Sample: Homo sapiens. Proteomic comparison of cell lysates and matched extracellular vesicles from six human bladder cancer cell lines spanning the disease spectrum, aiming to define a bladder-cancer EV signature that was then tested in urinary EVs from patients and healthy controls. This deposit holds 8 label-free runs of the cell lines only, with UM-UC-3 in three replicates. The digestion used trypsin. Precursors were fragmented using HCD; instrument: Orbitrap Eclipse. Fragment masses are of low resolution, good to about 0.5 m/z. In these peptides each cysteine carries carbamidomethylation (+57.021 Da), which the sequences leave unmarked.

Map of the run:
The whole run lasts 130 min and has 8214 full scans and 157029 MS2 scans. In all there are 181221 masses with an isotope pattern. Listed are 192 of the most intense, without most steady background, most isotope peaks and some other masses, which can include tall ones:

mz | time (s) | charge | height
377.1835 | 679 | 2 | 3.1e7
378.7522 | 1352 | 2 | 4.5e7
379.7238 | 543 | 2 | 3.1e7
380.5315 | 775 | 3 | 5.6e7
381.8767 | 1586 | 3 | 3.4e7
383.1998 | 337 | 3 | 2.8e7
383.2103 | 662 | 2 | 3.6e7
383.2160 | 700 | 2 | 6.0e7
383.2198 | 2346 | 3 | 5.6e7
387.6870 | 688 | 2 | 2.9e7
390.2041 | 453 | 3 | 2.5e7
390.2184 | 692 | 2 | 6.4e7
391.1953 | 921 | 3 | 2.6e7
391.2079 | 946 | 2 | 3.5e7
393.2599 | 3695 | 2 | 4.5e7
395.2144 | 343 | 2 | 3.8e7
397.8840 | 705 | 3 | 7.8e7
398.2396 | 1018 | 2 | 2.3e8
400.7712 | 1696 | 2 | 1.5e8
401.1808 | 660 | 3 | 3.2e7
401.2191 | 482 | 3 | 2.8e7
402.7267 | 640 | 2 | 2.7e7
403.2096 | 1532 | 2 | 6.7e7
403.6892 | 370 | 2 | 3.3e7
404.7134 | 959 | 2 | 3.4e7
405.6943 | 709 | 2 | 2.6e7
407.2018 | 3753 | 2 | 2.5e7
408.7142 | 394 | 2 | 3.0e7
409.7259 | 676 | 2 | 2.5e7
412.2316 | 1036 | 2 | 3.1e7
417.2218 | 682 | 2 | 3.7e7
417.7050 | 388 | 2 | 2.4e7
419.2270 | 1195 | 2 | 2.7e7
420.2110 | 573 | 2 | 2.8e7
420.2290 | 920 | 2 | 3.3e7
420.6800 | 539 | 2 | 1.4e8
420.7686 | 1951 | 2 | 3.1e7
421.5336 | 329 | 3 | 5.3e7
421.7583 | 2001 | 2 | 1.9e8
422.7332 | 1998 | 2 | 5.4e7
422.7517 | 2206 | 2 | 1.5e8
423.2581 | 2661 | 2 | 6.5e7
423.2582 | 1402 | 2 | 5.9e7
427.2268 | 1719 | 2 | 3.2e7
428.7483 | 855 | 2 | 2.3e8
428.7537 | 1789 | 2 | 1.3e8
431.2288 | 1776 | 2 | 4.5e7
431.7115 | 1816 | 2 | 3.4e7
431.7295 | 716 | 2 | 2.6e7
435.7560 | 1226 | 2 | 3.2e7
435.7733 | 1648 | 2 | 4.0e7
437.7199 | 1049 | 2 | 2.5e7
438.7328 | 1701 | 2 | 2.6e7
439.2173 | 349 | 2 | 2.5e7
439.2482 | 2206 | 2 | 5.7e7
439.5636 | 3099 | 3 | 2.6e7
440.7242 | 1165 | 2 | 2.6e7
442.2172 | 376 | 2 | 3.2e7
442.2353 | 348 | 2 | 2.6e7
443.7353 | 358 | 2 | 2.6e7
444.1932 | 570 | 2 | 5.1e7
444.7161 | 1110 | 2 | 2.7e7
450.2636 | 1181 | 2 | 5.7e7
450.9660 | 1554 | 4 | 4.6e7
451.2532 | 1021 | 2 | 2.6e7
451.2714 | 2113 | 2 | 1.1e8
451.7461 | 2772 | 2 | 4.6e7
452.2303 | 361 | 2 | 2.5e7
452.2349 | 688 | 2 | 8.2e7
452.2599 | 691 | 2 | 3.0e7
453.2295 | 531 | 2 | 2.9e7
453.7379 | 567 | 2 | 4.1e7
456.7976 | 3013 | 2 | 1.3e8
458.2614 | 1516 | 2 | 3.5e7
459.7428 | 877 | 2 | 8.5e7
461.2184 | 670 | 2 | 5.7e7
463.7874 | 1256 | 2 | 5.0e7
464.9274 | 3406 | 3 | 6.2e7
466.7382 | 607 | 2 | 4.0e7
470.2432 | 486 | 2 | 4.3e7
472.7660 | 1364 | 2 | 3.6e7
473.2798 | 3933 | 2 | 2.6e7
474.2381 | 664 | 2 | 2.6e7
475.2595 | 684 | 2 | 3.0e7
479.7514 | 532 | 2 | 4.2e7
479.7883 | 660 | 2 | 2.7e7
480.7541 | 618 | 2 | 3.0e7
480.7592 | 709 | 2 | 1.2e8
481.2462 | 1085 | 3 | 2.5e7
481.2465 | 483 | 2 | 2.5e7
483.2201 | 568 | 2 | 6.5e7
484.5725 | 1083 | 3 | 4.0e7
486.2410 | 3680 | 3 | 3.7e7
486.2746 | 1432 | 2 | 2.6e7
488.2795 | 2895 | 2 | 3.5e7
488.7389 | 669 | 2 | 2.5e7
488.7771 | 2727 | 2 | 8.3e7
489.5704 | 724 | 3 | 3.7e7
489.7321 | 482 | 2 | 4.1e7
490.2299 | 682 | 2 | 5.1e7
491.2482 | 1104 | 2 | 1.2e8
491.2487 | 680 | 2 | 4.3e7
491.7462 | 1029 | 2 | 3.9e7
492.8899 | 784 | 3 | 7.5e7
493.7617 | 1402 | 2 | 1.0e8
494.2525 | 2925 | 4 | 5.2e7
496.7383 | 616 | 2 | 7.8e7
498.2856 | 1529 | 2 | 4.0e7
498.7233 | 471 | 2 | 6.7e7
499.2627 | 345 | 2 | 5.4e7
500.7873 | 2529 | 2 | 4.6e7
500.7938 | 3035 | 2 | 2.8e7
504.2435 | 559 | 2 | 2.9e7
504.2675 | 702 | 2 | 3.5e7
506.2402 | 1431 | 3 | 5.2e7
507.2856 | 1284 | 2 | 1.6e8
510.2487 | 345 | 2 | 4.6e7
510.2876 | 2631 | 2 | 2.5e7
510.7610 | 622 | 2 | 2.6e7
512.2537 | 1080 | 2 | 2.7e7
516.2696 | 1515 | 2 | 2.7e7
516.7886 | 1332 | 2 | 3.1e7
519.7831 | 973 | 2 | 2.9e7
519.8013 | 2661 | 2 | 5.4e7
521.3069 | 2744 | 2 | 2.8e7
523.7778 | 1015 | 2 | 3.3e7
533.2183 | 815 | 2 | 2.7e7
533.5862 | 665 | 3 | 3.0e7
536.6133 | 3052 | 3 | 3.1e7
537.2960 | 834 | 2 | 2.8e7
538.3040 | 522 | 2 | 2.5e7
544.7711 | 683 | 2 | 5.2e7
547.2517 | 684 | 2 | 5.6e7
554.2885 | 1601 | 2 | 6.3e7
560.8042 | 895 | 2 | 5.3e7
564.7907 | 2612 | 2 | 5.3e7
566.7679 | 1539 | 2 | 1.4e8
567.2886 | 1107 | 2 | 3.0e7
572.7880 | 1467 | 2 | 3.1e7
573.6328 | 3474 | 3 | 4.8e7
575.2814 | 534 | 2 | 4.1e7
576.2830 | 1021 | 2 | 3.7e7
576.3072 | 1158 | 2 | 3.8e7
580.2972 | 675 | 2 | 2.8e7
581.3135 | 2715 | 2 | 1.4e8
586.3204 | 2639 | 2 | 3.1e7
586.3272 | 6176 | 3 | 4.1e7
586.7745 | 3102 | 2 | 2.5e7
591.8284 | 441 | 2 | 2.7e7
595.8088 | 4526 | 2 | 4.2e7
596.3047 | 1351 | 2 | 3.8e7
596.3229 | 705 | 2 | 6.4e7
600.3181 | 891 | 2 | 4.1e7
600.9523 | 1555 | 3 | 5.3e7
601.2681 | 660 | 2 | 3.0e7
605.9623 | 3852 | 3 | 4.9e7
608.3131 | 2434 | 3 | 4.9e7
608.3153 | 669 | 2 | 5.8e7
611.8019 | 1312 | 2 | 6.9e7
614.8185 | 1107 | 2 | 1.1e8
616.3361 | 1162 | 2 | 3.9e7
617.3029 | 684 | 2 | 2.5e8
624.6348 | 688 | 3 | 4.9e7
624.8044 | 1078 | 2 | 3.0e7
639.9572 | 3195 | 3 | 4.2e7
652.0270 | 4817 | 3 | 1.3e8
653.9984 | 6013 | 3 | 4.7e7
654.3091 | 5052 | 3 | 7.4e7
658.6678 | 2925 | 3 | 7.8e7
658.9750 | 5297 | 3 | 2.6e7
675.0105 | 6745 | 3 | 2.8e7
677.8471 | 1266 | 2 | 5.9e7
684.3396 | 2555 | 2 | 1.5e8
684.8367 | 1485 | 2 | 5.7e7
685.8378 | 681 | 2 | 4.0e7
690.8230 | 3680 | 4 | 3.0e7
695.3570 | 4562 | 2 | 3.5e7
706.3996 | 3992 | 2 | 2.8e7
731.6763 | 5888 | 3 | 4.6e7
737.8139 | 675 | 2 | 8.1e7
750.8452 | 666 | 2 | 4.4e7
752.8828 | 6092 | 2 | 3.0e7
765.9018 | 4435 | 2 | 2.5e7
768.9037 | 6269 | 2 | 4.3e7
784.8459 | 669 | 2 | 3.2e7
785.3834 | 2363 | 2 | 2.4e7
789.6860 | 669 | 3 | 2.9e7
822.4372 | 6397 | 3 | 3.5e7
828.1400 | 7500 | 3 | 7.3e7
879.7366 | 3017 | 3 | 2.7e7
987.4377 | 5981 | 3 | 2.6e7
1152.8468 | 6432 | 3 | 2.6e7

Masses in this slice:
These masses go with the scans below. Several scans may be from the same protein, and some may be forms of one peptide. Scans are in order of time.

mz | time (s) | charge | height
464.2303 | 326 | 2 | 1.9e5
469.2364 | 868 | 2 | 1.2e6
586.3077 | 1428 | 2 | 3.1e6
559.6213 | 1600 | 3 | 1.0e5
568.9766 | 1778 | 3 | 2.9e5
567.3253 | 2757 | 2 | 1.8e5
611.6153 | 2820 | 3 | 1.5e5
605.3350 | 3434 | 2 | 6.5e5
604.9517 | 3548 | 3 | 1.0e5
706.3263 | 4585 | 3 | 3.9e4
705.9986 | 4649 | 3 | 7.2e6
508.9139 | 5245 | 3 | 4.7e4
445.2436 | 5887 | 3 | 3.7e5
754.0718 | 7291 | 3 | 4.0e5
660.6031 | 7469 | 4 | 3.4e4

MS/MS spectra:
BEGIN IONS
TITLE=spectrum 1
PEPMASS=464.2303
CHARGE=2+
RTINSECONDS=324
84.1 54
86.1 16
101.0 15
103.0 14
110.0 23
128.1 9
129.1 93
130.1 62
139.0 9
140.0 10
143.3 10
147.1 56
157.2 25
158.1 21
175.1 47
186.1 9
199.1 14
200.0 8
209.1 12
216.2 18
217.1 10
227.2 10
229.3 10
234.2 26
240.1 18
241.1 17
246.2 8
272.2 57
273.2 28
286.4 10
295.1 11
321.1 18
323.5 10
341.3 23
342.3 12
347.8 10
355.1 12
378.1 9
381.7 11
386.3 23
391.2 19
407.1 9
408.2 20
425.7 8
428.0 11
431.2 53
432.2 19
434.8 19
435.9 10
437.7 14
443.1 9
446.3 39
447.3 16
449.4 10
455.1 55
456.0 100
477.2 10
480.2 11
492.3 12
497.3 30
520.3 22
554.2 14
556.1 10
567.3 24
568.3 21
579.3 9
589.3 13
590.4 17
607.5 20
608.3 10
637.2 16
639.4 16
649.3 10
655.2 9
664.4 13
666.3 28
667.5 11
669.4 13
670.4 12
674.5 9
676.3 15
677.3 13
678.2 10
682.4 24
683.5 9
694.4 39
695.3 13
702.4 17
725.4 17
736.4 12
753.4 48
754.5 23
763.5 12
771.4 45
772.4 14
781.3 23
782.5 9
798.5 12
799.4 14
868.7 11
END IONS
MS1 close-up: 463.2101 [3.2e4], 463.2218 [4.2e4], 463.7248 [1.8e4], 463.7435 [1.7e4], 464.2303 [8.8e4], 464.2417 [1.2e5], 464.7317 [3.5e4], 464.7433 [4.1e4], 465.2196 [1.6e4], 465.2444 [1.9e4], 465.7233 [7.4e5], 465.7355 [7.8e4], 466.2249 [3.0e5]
Peptide: RYAESSSK
Confidence in the match: near certain
Lower-ranked matches: none in contention
Protein: Ankycorbin (RAI14, Q9P0K7)
Annotated peaks:
129.1 a1 or y1-H2O
147.1 y1
216.2 y2-H2O
234.2 y2
391.2 b3 or y4-NH3
408.2 y4
455.1 p-H2O^2
520.3 b4
589.3 b5-H2O
590.4 b5-NH3 or y6-H2O
694.4 b6
695.3 b6+i
771.4 y7
772.4 y7+i
781.3 b7
782.5 b7+i

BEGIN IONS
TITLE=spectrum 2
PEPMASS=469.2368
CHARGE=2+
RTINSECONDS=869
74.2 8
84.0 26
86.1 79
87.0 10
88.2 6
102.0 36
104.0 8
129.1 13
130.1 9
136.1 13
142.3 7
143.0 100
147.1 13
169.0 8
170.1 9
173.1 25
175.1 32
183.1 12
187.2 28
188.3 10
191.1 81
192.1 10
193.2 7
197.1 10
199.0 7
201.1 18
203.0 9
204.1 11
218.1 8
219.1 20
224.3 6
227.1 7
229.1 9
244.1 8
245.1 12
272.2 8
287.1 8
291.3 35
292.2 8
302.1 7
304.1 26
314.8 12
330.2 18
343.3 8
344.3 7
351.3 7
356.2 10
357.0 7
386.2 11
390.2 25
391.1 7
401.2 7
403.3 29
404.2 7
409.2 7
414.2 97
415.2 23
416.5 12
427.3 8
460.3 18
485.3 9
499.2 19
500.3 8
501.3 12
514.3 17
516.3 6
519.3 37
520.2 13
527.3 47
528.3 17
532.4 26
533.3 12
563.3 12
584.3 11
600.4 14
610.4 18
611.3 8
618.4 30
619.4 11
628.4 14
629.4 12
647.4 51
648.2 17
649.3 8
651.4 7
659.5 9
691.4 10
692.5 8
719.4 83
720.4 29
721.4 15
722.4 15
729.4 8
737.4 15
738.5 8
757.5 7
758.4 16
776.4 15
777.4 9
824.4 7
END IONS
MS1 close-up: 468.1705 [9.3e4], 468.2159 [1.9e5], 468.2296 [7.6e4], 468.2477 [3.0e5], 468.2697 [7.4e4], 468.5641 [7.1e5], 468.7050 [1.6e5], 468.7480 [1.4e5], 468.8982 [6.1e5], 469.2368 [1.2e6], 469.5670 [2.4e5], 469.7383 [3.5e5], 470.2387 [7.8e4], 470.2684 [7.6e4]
Peptide: SMTVEVSGK
Confidence in the match: near certain
Lower-ranked matches: none in contention
Protein: a variant or close relative of Pregnancy-specific beta-1-glycoprotein 1 (PSG1, P11464)
Annotated peaks:
104.0 immonium M
147.1 y1
191.1 a2
201.1 b2-H2O
204.1 y2
219.1 b2
291.3 y3
302.1 b3-H2O
390.2 y4
391.1 y4+i
401.2 b4-H2O
460.3 p-H2O^2
501.3 y5-H2O
519.3 y5
520.2 y5+i
600.4 y6-H2O
618.4 y6
619.4 y6+i
647.4 b6
648.2 b6+i
719.4 y7
720.4 y7+i

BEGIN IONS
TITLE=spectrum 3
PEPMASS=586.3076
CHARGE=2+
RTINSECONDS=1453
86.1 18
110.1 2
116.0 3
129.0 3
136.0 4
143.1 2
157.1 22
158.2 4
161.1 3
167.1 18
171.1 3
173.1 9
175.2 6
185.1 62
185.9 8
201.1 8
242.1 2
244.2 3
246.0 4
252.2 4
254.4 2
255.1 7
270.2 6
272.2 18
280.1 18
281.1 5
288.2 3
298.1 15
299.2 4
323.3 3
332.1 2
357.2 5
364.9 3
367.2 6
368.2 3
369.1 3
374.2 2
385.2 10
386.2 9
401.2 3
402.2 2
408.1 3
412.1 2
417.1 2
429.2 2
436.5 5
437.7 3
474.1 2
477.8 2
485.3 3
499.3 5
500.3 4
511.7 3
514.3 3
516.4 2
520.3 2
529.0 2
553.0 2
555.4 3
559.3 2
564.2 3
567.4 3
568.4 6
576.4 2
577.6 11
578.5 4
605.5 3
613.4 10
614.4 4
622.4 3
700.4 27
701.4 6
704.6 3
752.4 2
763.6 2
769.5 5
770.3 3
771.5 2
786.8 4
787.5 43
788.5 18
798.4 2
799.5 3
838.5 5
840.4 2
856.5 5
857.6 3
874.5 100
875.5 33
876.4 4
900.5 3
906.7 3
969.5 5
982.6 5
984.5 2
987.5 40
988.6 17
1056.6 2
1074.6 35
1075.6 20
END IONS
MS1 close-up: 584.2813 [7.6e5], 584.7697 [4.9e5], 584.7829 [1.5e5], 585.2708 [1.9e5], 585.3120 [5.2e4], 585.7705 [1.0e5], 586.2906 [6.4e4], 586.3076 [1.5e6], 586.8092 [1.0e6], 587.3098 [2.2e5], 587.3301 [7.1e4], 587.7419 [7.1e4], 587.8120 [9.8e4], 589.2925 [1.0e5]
Peptide: PSISSSNLNPR
Confidence in the match: near certain
Lower-ranked matches: none in contention
Protein: Pregnancy-specific beta-1-glycoprotein 1 (PSG1, P11464) (or a close relative)
Annotated peaks:
86.1 immonium L/I
157.1 a2 or y1-H2O
167.1 b2-H2O
175.2 y1
185.1 b2
255.1 y2-NH3
270.2 a3
272.2 y2
280.1 b3-H2O
298.1 b3
357.2 a4
367.2 b4-H2O
385.2 b4
386.2 y3
499.3 y4
559.3 b6
577.6 p-H2O^2
613.4 y5
614.4 y5+i
700.4 y6
701.4 y6+i
787.5 y7
788.5 y7+i
856.5 y8-H2O
857.6 y8-H2O+i
874.5 y8
875.5 y8+i
900.5 b9
987.5 y9
988.6 y9+i
1056.6 y10-H2O
1074.6 y10
1075.6 y10+i

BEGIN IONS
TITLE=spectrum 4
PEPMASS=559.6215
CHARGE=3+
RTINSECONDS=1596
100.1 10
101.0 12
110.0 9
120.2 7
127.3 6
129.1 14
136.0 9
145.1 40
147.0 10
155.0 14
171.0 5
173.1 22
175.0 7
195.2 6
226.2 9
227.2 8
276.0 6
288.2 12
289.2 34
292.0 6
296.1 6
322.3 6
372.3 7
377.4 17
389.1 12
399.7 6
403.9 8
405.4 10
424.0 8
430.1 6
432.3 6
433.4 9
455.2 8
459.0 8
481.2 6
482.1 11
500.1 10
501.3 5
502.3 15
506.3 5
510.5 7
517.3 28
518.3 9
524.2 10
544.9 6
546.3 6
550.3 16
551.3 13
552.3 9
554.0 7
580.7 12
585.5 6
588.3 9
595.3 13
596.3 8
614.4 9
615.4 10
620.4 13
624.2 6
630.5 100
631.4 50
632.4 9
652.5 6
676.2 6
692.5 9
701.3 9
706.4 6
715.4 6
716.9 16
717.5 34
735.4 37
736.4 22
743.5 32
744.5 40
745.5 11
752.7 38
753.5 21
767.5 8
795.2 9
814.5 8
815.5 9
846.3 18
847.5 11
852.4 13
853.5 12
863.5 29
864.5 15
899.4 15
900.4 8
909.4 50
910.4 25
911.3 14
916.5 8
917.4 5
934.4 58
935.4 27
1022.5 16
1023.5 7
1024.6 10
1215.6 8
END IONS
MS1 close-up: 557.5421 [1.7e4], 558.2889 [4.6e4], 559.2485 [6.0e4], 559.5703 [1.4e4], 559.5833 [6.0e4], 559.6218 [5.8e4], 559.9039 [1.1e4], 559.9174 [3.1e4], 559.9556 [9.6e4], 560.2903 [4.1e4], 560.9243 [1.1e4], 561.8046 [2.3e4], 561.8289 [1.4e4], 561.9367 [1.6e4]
Peptide: KPYQLIAQDNETEK
Confidence in the match: near certain
Lower-ranked matches: none in contention
Protein: Excitatory amino acid transporter 1 (SLC1A3, P43003)
Annotated peaks:
136.0 immonium Y
147.0 y1
195.2 b3^2
226.2 b2
377.4 y3
389.1 b3
432.3 y7^2
506.3 y4
517.3 b4
518.3 b4+i
524.2 y9^2
580.7 y10^2
620.4 y5
630.5 b5
631.4 b5+i
692.5 b12-H2O^2
701.3 b12^2
717.5 y12-H2O^2
735.4 y6
736.4 y6+i
743.5 b6
814.5 b7
863.5 y7
864.5 y7+i
916.5 y8-H2O
934.4 y8
935.4 y8+i

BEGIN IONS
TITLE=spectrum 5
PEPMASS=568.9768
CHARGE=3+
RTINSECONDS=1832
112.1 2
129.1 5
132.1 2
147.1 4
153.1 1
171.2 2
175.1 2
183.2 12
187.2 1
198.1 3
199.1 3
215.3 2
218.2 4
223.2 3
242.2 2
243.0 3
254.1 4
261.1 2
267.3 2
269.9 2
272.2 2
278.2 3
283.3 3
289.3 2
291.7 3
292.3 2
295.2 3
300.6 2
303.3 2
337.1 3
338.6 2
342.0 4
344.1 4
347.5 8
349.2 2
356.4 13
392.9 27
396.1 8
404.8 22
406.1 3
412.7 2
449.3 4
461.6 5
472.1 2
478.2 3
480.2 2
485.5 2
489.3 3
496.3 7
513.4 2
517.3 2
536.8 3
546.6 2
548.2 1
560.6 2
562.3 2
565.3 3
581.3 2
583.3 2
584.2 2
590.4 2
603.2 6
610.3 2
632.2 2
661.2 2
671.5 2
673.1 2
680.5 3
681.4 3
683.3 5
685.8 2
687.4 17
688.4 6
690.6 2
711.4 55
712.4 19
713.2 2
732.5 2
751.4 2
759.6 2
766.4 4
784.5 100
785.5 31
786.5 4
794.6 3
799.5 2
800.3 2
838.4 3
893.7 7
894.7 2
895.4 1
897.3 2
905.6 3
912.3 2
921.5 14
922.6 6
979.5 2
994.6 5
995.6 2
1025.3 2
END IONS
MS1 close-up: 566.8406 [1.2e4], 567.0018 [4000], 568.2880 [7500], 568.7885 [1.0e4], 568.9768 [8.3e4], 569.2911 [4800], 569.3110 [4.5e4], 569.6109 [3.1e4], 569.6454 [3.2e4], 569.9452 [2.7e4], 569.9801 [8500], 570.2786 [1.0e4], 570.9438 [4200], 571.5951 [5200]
Peptide: RPNQSQPLPPSSLQR
Confidence in the match: near certain
Lower-ranked matches: none in contention
Protein: Nicastrin (NCSTN, Q92542)
Annotated peaks:
129.1 a1
303.3 y2
347.5 b6-H2O^2
356.4 b6^2
392.9 y7^2
404.8 b7^2
449.3 y8^2
496.3 b4
565.3 b5-H2O
583.3 b5
687.4 y6
688.4 y6+i
711.4 b6
712.4 b6+i
784.5 y7
785.5 y7+i
921.5 b8
922.6 b8+i
994.6 y9
995.6 y9+i

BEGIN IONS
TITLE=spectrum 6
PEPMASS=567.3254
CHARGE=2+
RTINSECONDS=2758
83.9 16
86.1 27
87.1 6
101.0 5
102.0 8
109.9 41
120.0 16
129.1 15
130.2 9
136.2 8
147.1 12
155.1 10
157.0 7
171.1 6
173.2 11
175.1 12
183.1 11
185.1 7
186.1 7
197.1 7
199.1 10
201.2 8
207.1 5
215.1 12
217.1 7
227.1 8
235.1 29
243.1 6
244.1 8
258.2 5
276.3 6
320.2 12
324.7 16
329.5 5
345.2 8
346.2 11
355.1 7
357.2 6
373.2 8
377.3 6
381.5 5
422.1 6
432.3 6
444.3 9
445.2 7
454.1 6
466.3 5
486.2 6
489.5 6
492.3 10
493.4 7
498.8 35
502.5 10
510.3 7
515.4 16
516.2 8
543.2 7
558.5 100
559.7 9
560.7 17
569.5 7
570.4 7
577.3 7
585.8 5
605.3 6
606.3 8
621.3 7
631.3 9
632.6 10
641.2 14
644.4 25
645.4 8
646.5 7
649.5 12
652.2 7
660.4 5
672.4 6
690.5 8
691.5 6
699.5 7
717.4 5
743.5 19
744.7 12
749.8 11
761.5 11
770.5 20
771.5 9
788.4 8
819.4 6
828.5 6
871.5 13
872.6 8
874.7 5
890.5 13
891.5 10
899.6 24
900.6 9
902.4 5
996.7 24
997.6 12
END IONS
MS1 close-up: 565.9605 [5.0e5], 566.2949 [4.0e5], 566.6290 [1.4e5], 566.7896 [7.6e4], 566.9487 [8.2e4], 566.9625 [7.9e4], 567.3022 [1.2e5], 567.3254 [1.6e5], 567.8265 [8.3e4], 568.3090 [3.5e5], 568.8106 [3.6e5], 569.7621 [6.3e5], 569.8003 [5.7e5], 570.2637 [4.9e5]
Peptide: ESRLFGAVVR
Confidence in the match: very likely
Lower-ranked matches: none in contention
Protein: BTB/POZ domain-containing protein 1 (BTBD1, Q9H0C5)
Annotated peaks:
86.1 immonium L/I
102.0 a1
120.0 immonium F
157.0 y1-H2O
175.1 y1
199.1 b2-H2O
217.1 b2
324.7 y6^2
345.2 a3
444.3 y4
486.2 b4
558.5 p-H2O^2
672.4 b6-H2O
690.5 b6
743.5 b7-H2O or y7-H2O
761.5 y7 or b7

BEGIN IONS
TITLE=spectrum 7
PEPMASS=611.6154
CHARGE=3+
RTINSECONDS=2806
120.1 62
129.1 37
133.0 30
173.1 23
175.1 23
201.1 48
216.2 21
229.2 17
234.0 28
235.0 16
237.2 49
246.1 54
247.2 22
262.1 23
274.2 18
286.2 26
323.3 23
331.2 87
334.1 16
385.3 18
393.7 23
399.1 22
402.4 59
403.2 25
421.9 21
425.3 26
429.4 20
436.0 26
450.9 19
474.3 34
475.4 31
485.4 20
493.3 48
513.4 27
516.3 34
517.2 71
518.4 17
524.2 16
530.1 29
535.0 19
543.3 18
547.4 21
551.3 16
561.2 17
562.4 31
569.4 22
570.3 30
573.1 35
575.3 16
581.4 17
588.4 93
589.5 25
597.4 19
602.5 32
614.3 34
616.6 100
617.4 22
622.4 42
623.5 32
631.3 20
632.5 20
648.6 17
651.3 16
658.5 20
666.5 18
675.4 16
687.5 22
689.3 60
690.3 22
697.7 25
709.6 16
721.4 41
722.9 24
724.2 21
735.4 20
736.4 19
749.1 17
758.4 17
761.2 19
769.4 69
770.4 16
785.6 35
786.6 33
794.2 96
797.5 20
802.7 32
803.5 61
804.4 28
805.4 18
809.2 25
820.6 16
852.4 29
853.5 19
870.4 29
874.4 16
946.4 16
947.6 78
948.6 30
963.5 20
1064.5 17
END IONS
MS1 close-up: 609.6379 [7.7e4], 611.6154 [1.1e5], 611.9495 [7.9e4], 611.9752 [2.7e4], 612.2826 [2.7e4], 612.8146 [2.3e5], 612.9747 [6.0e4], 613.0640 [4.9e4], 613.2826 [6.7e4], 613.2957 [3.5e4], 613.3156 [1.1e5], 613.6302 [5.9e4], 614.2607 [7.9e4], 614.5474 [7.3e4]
Peptide: MPPPQAFTCNTADAPSK
Confidence in the match: near certain
Lower-ranked matches: none in contention
Protein: Mitochondrial Rho GTPase 1 (RHOT1, Q8IXI2)
Annotated peaks:
120.1 immonium F
201.1 a2
216.2 y2-H2O
229.2 b2
234.0 y2
331.2 y3
385.3 y4-NH3 or b7^2
402.4 y4 or y8^2
436.0 b8^2
517.2 y5
518.4 y5+i
551.3 b5
570.3 y6-H2O
573.1 b10^2
588.4 y6
589.5 y6+i
614.3 b11-H2O^2
622.4 b6
689.3 y7
690.3 y7+i
769.4 b7
770.4 b7+i
803.5 y8
804.4 y8+i
870.4 b8
963.5 y9
1064.5 y10

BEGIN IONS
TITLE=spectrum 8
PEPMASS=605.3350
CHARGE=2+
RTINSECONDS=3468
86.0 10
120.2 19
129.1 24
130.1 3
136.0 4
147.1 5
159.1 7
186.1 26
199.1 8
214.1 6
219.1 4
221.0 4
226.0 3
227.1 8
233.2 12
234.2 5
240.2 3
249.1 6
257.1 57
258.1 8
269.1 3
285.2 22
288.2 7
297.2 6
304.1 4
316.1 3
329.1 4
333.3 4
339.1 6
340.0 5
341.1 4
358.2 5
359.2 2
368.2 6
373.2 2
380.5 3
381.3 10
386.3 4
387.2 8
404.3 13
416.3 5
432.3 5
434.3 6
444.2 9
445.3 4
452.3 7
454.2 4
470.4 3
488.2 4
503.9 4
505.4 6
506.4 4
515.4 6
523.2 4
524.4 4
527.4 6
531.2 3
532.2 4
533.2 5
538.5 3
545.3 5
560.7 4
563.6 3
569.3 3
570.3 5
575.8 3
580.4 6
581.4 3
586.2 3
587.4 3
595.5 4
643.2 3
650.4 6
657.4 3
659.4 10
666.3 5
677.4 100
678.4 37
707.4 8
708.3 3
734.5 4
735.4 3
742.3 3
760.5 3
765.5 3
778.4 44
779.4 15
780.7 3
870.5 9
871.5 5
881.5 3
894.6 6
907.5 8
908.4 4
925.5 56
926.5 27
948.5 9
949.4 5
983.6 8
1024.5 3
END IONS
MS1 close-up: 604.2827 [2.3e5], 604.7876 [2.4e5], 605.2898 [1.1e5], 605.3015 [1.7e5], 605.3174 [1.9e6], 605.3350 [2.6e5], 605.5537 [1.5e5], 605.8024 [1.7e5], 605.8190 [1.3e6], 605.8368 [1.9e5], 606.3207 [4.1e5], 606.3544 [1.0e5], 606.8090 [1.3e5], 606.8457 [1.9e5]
Peptide: KGVYQTLSWK
Confidence in the match: near certain
Lower-ranked matches: none in contention
Protein: Inactive Rho GTPase-activating protein 11B (ARHGAP11B, Q3KRB8)
Annotated peaks:
86.0 immonium L/I
129.1 y1-H2O
136.0 immonium Y
147.1 y1
159.1 immonium W
186.1 b2
257.1 a3
285.2 b3
333.3 y2
515.4 y4-H2O
533.2 y4
659.4 b6-H2O
677.4 b6
678.4 b6+i
907.5 y7-H2O
925.5 y7
926.5 y7+i
1024.5 y8

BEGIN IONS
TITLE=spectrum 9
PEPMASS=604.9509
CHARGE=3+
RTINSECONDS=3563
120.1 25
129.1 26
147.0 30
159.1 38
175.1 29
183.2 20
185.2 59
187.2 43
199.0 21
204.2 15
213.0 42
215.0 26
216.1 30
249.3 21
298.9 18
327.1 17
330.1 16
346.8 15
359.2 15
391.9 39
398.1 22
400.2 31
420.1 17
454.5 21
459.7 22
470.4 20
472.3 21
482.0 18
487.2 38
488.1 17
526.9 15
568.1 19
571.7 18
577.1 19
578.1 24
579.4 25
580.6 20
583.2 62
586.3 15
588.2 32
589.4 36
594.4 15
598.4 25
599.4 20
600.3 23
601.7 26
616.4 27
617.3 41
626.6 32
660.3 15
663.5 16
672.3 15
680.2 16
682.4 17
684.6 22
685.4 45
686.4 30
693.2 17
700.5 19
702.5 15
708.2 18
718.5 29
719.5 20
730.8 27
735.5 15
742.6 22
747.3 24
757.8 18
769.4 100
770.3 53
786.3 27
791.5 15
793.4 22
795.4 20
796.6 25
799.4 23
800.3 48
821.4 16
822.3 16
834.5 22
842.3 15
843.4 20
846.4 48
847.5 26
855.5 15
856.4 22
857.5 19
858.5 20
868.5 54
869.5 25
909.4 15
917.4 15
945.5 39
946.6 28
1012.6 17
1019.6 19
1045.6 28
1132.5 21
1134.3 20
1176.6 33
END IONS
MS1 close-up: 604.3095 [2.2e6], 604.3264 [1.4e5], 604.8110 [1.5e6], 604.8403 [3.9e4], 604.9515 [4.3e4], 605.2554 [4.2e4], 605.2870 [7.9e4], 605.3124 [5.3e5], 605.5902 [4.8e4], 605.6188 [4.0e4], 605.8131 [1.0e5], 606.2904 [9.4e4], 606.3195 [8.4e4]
Peptide: VCGHYTQVVWADSYK
Confidence in the match: near certain
Lower-ranked matches: none in contention
Protein: Glioma pathogenesis-related protein 1 (GLIPR1, P48060)
Annotated peaks:
129.1 y1-H2O
159.1 immonium W
583.2 y5
617.3 b5
769.4 y6
770.3 y6+i
846.4 b7
847.5 b7+i
868.5 y7
869.5 y7+i
945.5 b8
946.6 b8+i

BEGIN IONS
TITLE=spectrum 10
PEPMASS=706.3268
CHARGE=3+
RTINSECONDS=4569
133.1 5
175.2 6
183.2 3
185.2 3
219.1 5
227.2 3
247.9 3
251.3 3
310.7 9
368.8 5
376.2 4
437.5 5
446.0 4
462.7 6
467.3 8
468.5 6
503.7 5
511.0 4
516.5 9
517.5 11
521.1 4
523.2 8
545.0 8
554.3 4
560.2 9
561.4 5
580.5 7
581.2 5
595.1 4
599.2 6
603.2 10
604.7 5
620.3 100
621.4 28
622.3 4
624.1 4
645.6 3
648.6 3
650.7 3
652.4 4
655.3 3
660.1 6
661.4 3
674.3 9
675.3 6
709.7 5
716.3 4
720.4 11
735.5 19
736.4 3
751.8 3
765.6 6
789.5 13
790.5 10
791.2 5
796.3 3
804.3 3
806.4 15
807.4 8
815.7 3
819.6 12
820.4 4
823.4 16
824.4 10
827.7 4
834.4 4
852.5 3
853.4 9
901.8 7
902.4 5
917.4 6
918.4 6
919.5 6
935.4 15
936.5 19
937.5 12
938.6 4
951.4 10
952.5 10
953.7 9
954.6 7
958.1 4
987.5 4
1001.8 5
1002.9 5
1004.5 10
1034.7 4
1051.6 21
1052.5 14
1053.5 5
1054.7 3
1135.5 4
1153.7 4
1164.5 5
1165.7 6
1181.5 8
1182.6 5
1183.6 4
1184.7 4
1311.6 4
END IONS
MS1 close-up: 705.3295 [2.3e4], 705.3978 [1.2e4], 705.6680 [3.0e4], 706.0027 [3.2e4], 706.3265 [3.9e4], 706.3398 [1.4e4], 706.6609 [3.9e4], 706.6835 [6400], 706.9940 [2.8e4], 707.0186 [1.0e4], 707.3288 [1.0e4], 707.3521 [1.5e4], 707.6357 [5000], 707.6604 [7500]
Peptide: SELHIENLN(deam)MEADPGQYR
Confidence in the match: toss-up
Lower-ranked matches: SELHIEN(deam)LNMEADPGQYR, long shot
The peaks do not settle the modification site.
Protein: Basigin (BSG, P35613)
Annotated peaks (first sequence):
175.2 y1
310.7 y5^2
467.3 b4
517.5 b9-H2O^2
523.2 y4
603.2 y5-NH3
620.3 y5
621.4 y5+i
735.5 y6
736.4 y6+i
806.4 y7
807.4 y7+i
823.4 b7
824.4 b7+i
935.4 y8
936.5 b8
937.5 b8+i
951.4 y16^2
1051.6 b9
1052.5 b9+i
1181.5 y10
1311.6 b11

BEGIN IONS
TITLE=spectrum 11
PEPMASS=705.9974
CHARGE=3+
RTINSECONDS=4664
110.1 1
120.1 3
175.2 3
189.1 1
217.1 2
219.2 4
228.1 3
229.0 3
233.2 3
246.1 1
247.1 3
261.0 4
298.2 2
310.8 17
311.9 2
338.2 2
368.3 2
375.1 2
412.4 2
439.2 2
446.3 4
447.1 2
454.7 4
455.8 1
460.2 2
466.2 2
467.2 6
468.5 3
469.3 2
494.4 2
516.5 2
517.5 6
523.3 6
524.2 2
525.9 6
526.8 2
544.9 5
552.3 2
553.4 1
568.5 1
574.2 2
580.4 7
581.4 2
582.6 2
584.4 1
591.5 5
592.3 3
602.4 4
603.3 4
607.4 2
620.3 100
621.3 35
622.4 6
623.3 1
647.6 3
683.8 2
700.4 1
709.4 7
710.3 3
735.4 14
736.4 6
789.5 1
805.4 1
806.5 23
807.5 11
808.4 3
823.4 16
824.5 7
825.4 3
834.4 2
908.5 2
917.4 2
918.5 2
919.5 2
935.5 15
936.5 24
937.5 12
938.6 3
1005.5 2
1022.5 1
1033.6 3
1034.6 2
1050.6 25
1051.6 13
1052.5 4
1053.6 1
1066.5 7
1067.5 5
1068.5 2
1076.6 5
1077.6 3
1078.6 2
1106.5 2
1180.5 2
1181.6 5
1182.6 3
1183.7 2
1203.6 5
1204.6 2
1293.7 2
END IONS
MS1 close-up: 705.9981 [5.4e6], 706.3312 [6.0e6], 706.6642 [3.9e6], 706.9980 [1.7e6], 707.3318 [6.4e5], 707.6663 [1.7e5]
Peptide: SELHIENLNMEADPGQYR
Confidence in the match: near certain
Lower-ranked matches: none in contention
Protein: Basigin (BSG, P35613)
Annotated peaks:
175.2 y1
310.8 y5^2
439.2 a4
467.2 b4
523.3 y4
524.2 y4+i
525.9 b9^2
580.4 b5
581.4 b5+i
602.4 y5-H2O
603.3 y5-NH3
620.3 y5
621.3 y5+i
709.4 b6
710.3 b6+i
735.4 y6
736.4 y6+i
806.5 y7
807.5 y7+i
823.4 b7
824.5 b7+i
917.4 y8-H2O
935.5 y8
936.5 b8
937.5 b8+i
1033.6 b9-NH3
1034.6 b9-NH3+i
1050.6 b9
1051.6 b9+i
1066.5 y9
1067.5 y9+i
1180.5 y10
1181.6 b10
1182.6 b10+i

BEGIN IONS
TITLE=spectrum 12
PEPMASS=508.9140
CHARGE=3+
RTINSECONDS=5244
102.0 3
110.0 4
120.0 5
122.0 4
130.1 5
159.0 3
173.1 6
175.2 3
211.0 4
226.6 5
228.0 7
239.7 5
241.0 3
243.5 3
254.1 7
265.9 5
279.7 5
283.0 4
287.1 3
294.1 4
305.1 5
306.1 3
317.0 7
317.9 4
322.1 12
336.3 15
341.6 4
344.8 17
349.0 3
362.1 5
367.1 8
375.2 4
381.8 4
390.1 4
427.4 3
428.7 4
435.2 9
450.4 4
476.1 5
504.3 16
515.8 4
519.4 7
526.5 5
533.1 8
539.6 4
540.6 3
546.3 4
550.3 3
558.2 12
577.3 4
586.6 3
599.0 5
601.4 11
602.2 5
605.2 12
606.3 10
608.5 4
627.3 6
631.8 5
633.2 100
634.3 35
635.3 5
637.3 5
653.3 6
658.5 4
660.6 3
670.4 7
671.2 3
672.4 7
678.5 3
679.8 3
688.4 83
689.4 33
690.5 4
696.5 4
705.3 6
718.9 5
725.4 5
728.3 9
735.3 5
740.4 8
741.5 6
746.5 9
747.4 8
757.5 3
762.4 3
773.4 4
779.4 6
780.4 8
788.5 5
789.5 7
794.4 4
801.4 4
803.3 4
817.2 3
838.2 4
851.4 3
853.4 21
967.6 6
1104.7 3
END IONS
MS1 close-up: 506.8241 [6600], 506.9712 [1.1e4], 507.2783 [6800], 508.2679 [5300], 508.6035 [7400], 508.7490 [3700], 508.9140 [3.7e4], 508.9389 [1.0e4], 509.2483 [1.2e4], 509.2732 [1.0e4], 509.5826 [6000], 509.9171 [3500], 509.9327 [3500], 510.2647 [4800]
Peptide: GVCRAQTM(ox)SNSGIK
Confidence in the match: very likely
Lower-ranked matches: none in contention
Protein: Aminoacyl tRNA synthase complex-interacting multifunctional protein 1 (AIMP1, Q12904)
Annotated peaks:
504.3 b9^2
633.2 b12^2
672.4 b6
773.4 b7
853.4 y8

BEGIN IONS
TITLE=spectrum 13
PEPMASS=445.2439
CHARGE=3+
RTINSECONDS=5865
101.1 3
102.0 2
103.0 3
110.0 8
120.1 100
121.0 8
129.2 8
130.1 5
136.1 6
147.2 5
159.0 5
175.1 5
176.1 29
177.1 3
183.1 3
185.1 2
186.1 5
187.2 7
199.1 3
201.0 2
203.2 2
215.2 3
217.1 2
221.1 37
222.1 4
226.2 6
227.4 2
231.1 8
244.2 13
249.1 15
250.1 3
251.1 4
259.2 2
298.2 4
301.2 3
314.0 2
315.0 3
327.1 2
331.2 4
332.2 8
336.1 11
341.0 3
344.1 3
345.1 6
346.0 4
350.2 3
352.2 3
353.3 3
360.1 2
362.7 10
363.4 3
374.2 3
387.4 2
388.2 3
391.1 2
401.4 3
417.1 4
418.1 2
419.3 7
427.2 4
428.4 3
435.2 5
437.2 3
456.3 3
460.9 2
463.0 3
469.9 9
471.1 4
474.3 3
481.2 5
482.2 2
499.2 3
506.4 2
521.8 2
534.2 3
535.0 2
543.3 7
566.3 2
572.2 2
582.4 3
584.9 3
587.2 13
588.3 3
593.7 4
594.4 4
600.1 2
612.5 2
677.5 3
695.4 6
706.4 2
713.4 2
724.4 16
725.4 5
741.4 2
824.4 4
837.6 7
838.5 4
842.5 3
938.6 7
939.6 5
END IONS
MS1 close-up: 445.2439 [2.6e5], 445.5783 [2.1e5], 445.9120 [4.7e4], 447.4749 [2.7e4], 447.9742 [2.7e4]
Peptide: FTFTLHLETPK
Confidence in the match: near certain
Lower-ranked matches: none in contention
Protein: Pregnancy-specific beta-1-glycoprotein 1 (PSG1, P11464) (or a close relative)
Annotated peaks:
110.0 immonium H
120.1 immonium F
129.2 y1-H2O
147.2 y1
221.1 a2
244.2 y2
249.1 b2
362.7 y6^2 or y9^3
469.9 y8^2
474.3 y4
587.2 y5
588.3 y5+i
724.4 y6
725.4 y6+i
837.6 y7
838.5 y7+i
938.6 y8
939.6 y8+i

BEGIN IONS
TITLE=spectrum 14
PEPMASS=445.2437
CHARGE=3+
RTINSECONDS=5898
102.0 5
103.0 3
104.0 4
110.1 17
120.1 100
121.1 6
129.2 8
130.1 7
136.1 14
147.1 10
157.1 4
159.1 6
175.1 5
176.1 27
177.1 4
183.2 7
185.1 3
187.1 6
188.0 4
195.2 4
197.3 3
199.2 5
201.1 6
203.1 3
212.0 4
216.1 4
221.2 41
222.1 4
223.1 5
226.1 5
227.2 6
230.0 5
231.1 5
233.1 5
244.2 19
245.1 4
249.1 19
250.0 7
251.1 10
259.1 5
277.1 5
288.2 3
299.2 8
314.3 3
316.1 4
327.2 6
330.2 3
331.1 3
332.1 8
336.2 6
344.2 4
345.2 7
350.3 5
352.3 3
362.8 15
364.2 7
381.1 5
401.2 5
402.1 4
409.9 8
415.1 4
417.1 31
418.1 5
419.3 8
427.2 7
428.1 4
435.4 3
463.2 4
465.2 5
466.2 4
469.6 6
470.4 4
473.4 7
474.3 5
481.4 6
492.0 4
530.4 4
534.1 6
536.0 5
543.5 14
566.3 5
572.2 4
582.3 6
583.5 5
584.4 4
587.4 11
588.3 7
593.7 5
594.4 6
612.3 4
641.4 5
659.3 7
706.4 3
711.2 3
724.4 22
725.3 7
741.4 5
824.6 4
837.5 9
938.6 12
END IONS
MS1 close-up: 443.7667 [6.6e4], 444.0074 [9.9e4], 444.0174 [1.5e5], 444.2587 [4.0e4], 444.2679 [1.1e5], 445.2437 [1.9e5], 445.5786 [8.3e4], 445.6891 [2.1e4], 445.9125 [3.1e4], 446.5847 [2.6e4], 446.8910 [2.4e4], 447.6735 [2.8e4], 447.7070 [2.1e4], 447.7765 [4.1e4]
The same precursor as scan 13. Shared peaks include that scan's b2, y1, y2, y5, y6, y7 and y8.
Peptide: FTFTLHLETPK
Confidence in the match: near certain
Lower-ranked matches: none in contention
Protein: Pregnancy-specific beta-1-glycoprotein 1 (PSG1, P11464) (or a close relative)
Annotated peaks:
110.1 immonium H
120.1 immonium F
129.2 y1-H2O
147.1 y1
221.2 a2
231.1 b2-H2O
244.2 y2
249.1 b2
327.2 y3-H2O
345.2 y3
362.8 y6^2 or y9^3
543.5 y9^2
587.4 y5
724.4 y6
725.3 y6+i
837.5 y7
938.6 y8

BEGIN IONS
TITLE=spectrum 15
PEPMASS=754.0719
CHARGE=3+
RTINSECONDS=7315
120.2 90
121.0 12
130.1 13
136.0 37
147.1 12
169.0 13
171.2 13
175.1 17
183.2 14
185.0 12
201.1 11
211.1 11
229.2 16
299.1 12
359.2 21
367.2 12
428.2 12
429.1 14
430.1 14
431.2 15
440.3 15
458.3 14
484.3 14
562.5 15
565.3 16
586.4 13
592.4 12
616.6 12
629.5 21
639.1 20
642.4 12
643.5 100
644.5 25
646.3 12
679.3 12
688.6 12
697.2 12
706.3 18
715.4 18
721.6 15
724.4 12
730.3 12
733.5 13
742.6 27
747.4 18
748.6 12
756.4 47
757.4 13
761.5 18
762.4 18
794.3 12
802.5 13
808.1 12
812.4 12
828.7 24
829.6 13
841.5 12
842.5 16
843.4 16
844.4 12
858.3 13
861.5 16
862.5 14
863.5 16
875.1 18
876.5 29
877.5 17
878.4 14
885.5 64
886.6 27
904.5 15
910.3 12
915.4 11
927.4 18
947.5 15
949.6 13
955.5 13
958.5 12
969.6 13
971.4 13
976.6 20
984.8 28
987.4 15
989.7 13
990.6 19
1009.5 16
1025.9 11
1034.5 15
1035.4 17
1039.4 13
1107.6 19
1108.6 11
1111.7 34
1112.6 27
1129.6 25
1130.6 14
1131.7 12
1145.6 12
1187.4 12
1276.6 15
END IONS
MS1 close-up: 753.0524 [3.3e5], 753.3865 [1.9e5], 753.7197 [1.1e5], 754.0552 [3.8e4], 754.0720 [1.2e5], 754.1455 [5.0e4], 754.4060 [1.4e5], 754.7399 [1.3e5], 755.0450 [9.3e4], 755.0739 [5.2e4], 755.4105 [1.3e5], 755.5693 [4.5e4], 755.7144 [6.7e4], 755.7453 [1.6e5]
Peptide: FPVQLENVDSFVELGQVALR
Confidence in the match: near certain
Lower-ranked matches: none in contention
Protein: Nicastrin (NCSTN, Q92542)
Annotated peaks:
120.2 immonium F
175.1 y1
359.2 y3
440.3 y4-H2O
458.3 y4
565.3 b10^2
586.4 y5
639.1 b11^2
643.5 y6
644.5 y6+i
688.6 b12^2
756.4 y7
757.4 y7+i
885.5 y8
886.6 y8+i
927.4 b8
984.8 y9
1129.6 b10
1130.6 b10+i
1276.6 b11

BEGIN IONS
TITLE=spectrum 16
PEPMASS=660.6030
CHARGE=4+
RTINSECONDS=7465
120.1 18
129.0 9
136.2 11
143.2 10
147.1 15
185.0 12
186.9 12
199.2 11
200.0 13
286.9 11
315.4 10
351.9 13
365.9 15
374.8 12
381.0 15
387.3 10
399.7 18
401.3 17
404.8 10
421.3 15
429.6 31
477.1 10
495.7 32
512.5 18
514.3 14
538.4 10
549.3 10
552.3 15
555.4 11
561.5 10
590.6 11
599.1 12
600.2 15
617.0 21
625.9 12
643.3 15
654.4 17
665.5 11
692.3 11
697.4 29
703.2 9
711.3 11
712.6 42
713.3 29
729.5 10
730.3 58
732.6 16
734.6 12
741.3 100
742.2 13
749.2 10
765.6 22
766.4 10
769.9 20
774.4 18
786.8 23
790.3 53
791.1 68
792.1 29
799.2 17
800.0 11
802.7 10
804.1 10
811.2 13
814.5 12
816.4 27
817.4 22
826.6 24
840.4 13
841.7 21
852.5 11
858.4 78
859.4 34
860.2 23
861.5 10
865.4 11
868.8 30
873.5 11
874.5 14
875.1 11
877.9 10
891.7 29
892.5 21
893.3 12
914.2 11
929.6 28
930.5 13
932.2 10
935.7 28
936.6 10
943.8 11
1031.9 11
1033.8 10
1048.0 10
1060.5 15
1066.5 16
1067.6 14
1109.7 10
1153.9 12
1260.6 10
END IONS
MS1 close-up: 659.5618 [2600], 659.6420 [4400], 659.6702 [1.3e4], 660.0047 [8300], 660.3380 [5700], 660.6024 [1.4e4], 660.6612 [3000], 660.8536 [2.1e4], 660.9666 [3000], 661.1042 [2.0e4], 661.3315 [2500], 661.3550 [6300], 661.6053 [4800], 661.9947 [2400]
Peptide: EDRESLQMAVGPFLHILESNLLK
Confidence in the match: near certain
Lower-ranked matches: none in contention
Protein: Lysophosphatidic acid phosphatase type 6 (ACP6, Q9NPH0)
Annotated peaks:
120.1 immonium F
129.0 y1-H2O
147.1 y1
401.3 b3
429.6 b7^2
617.0 b5
703.2 y6
712.6 y12^2
730.3 b6
741.3 y13^2
790.3 y14^2
816.4 y7
858.4 b7
859.4 b7+i
891.7 y16^2
929.6 y8
930.5 y8+i
1060.5 b9
1066.5 y9

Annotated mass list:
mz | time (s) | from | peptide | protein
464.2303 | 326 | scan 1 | RYAESSSK | RAI14
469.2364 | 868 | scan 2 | SMTVEVSGK | a variant or close relative of PSG1
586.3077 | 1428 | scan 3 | PSISSSNLNPR | PSG1 (or a close relative)
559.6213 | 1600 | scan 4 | KPYQLIAQDNETEK | SLC1A3
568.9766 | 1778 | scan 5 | RPNQSQPLPPSSLQR | NCSTN
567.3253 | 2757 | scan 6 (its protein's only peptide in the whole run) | ESRLFGAVVR | BTBD1 (rests on one peptide)
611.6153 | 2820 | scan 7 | MPPPQAFTCNTADAPSK | RHOT1
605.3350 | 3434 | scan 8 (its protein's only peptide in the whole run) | KGVYQTLSWK | ARHGAP11B (rests on one peptide)
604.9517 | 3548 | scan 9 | VCGHYTQVVWADSYK | GLIPR1
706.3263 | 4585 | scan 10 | SELHIENLN(deam)MEADPGQYR (site uncertain) | BSG
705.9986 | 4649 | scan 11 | SELHIENLNMEADPGQYR | BSG
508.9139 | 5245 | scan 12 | GVCRAQTM(ox)SNSGIK | AIMP1
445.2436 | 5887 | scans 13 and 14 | FTFTLHLETPK | PSG1 (or a close relative)
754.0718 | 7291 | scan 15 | FPVQLENVDSFVELGQVALR | NCSTN
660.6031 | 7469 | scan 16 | EDRESLQMAVGPFLHILESNLLK | ACP6

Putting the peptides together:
- Scans 2, 3, 13 and 14: 3 peptides of Pregnancy-specific beta-1-glycoprotein 1 (PSG1, P11464) or of its close relatives.
- Scans 5 and 15: 2 peptides of Nicastrin (NCSTN, Q92542). These scans cover residues 352-371 and 415-429 of its 709 residues.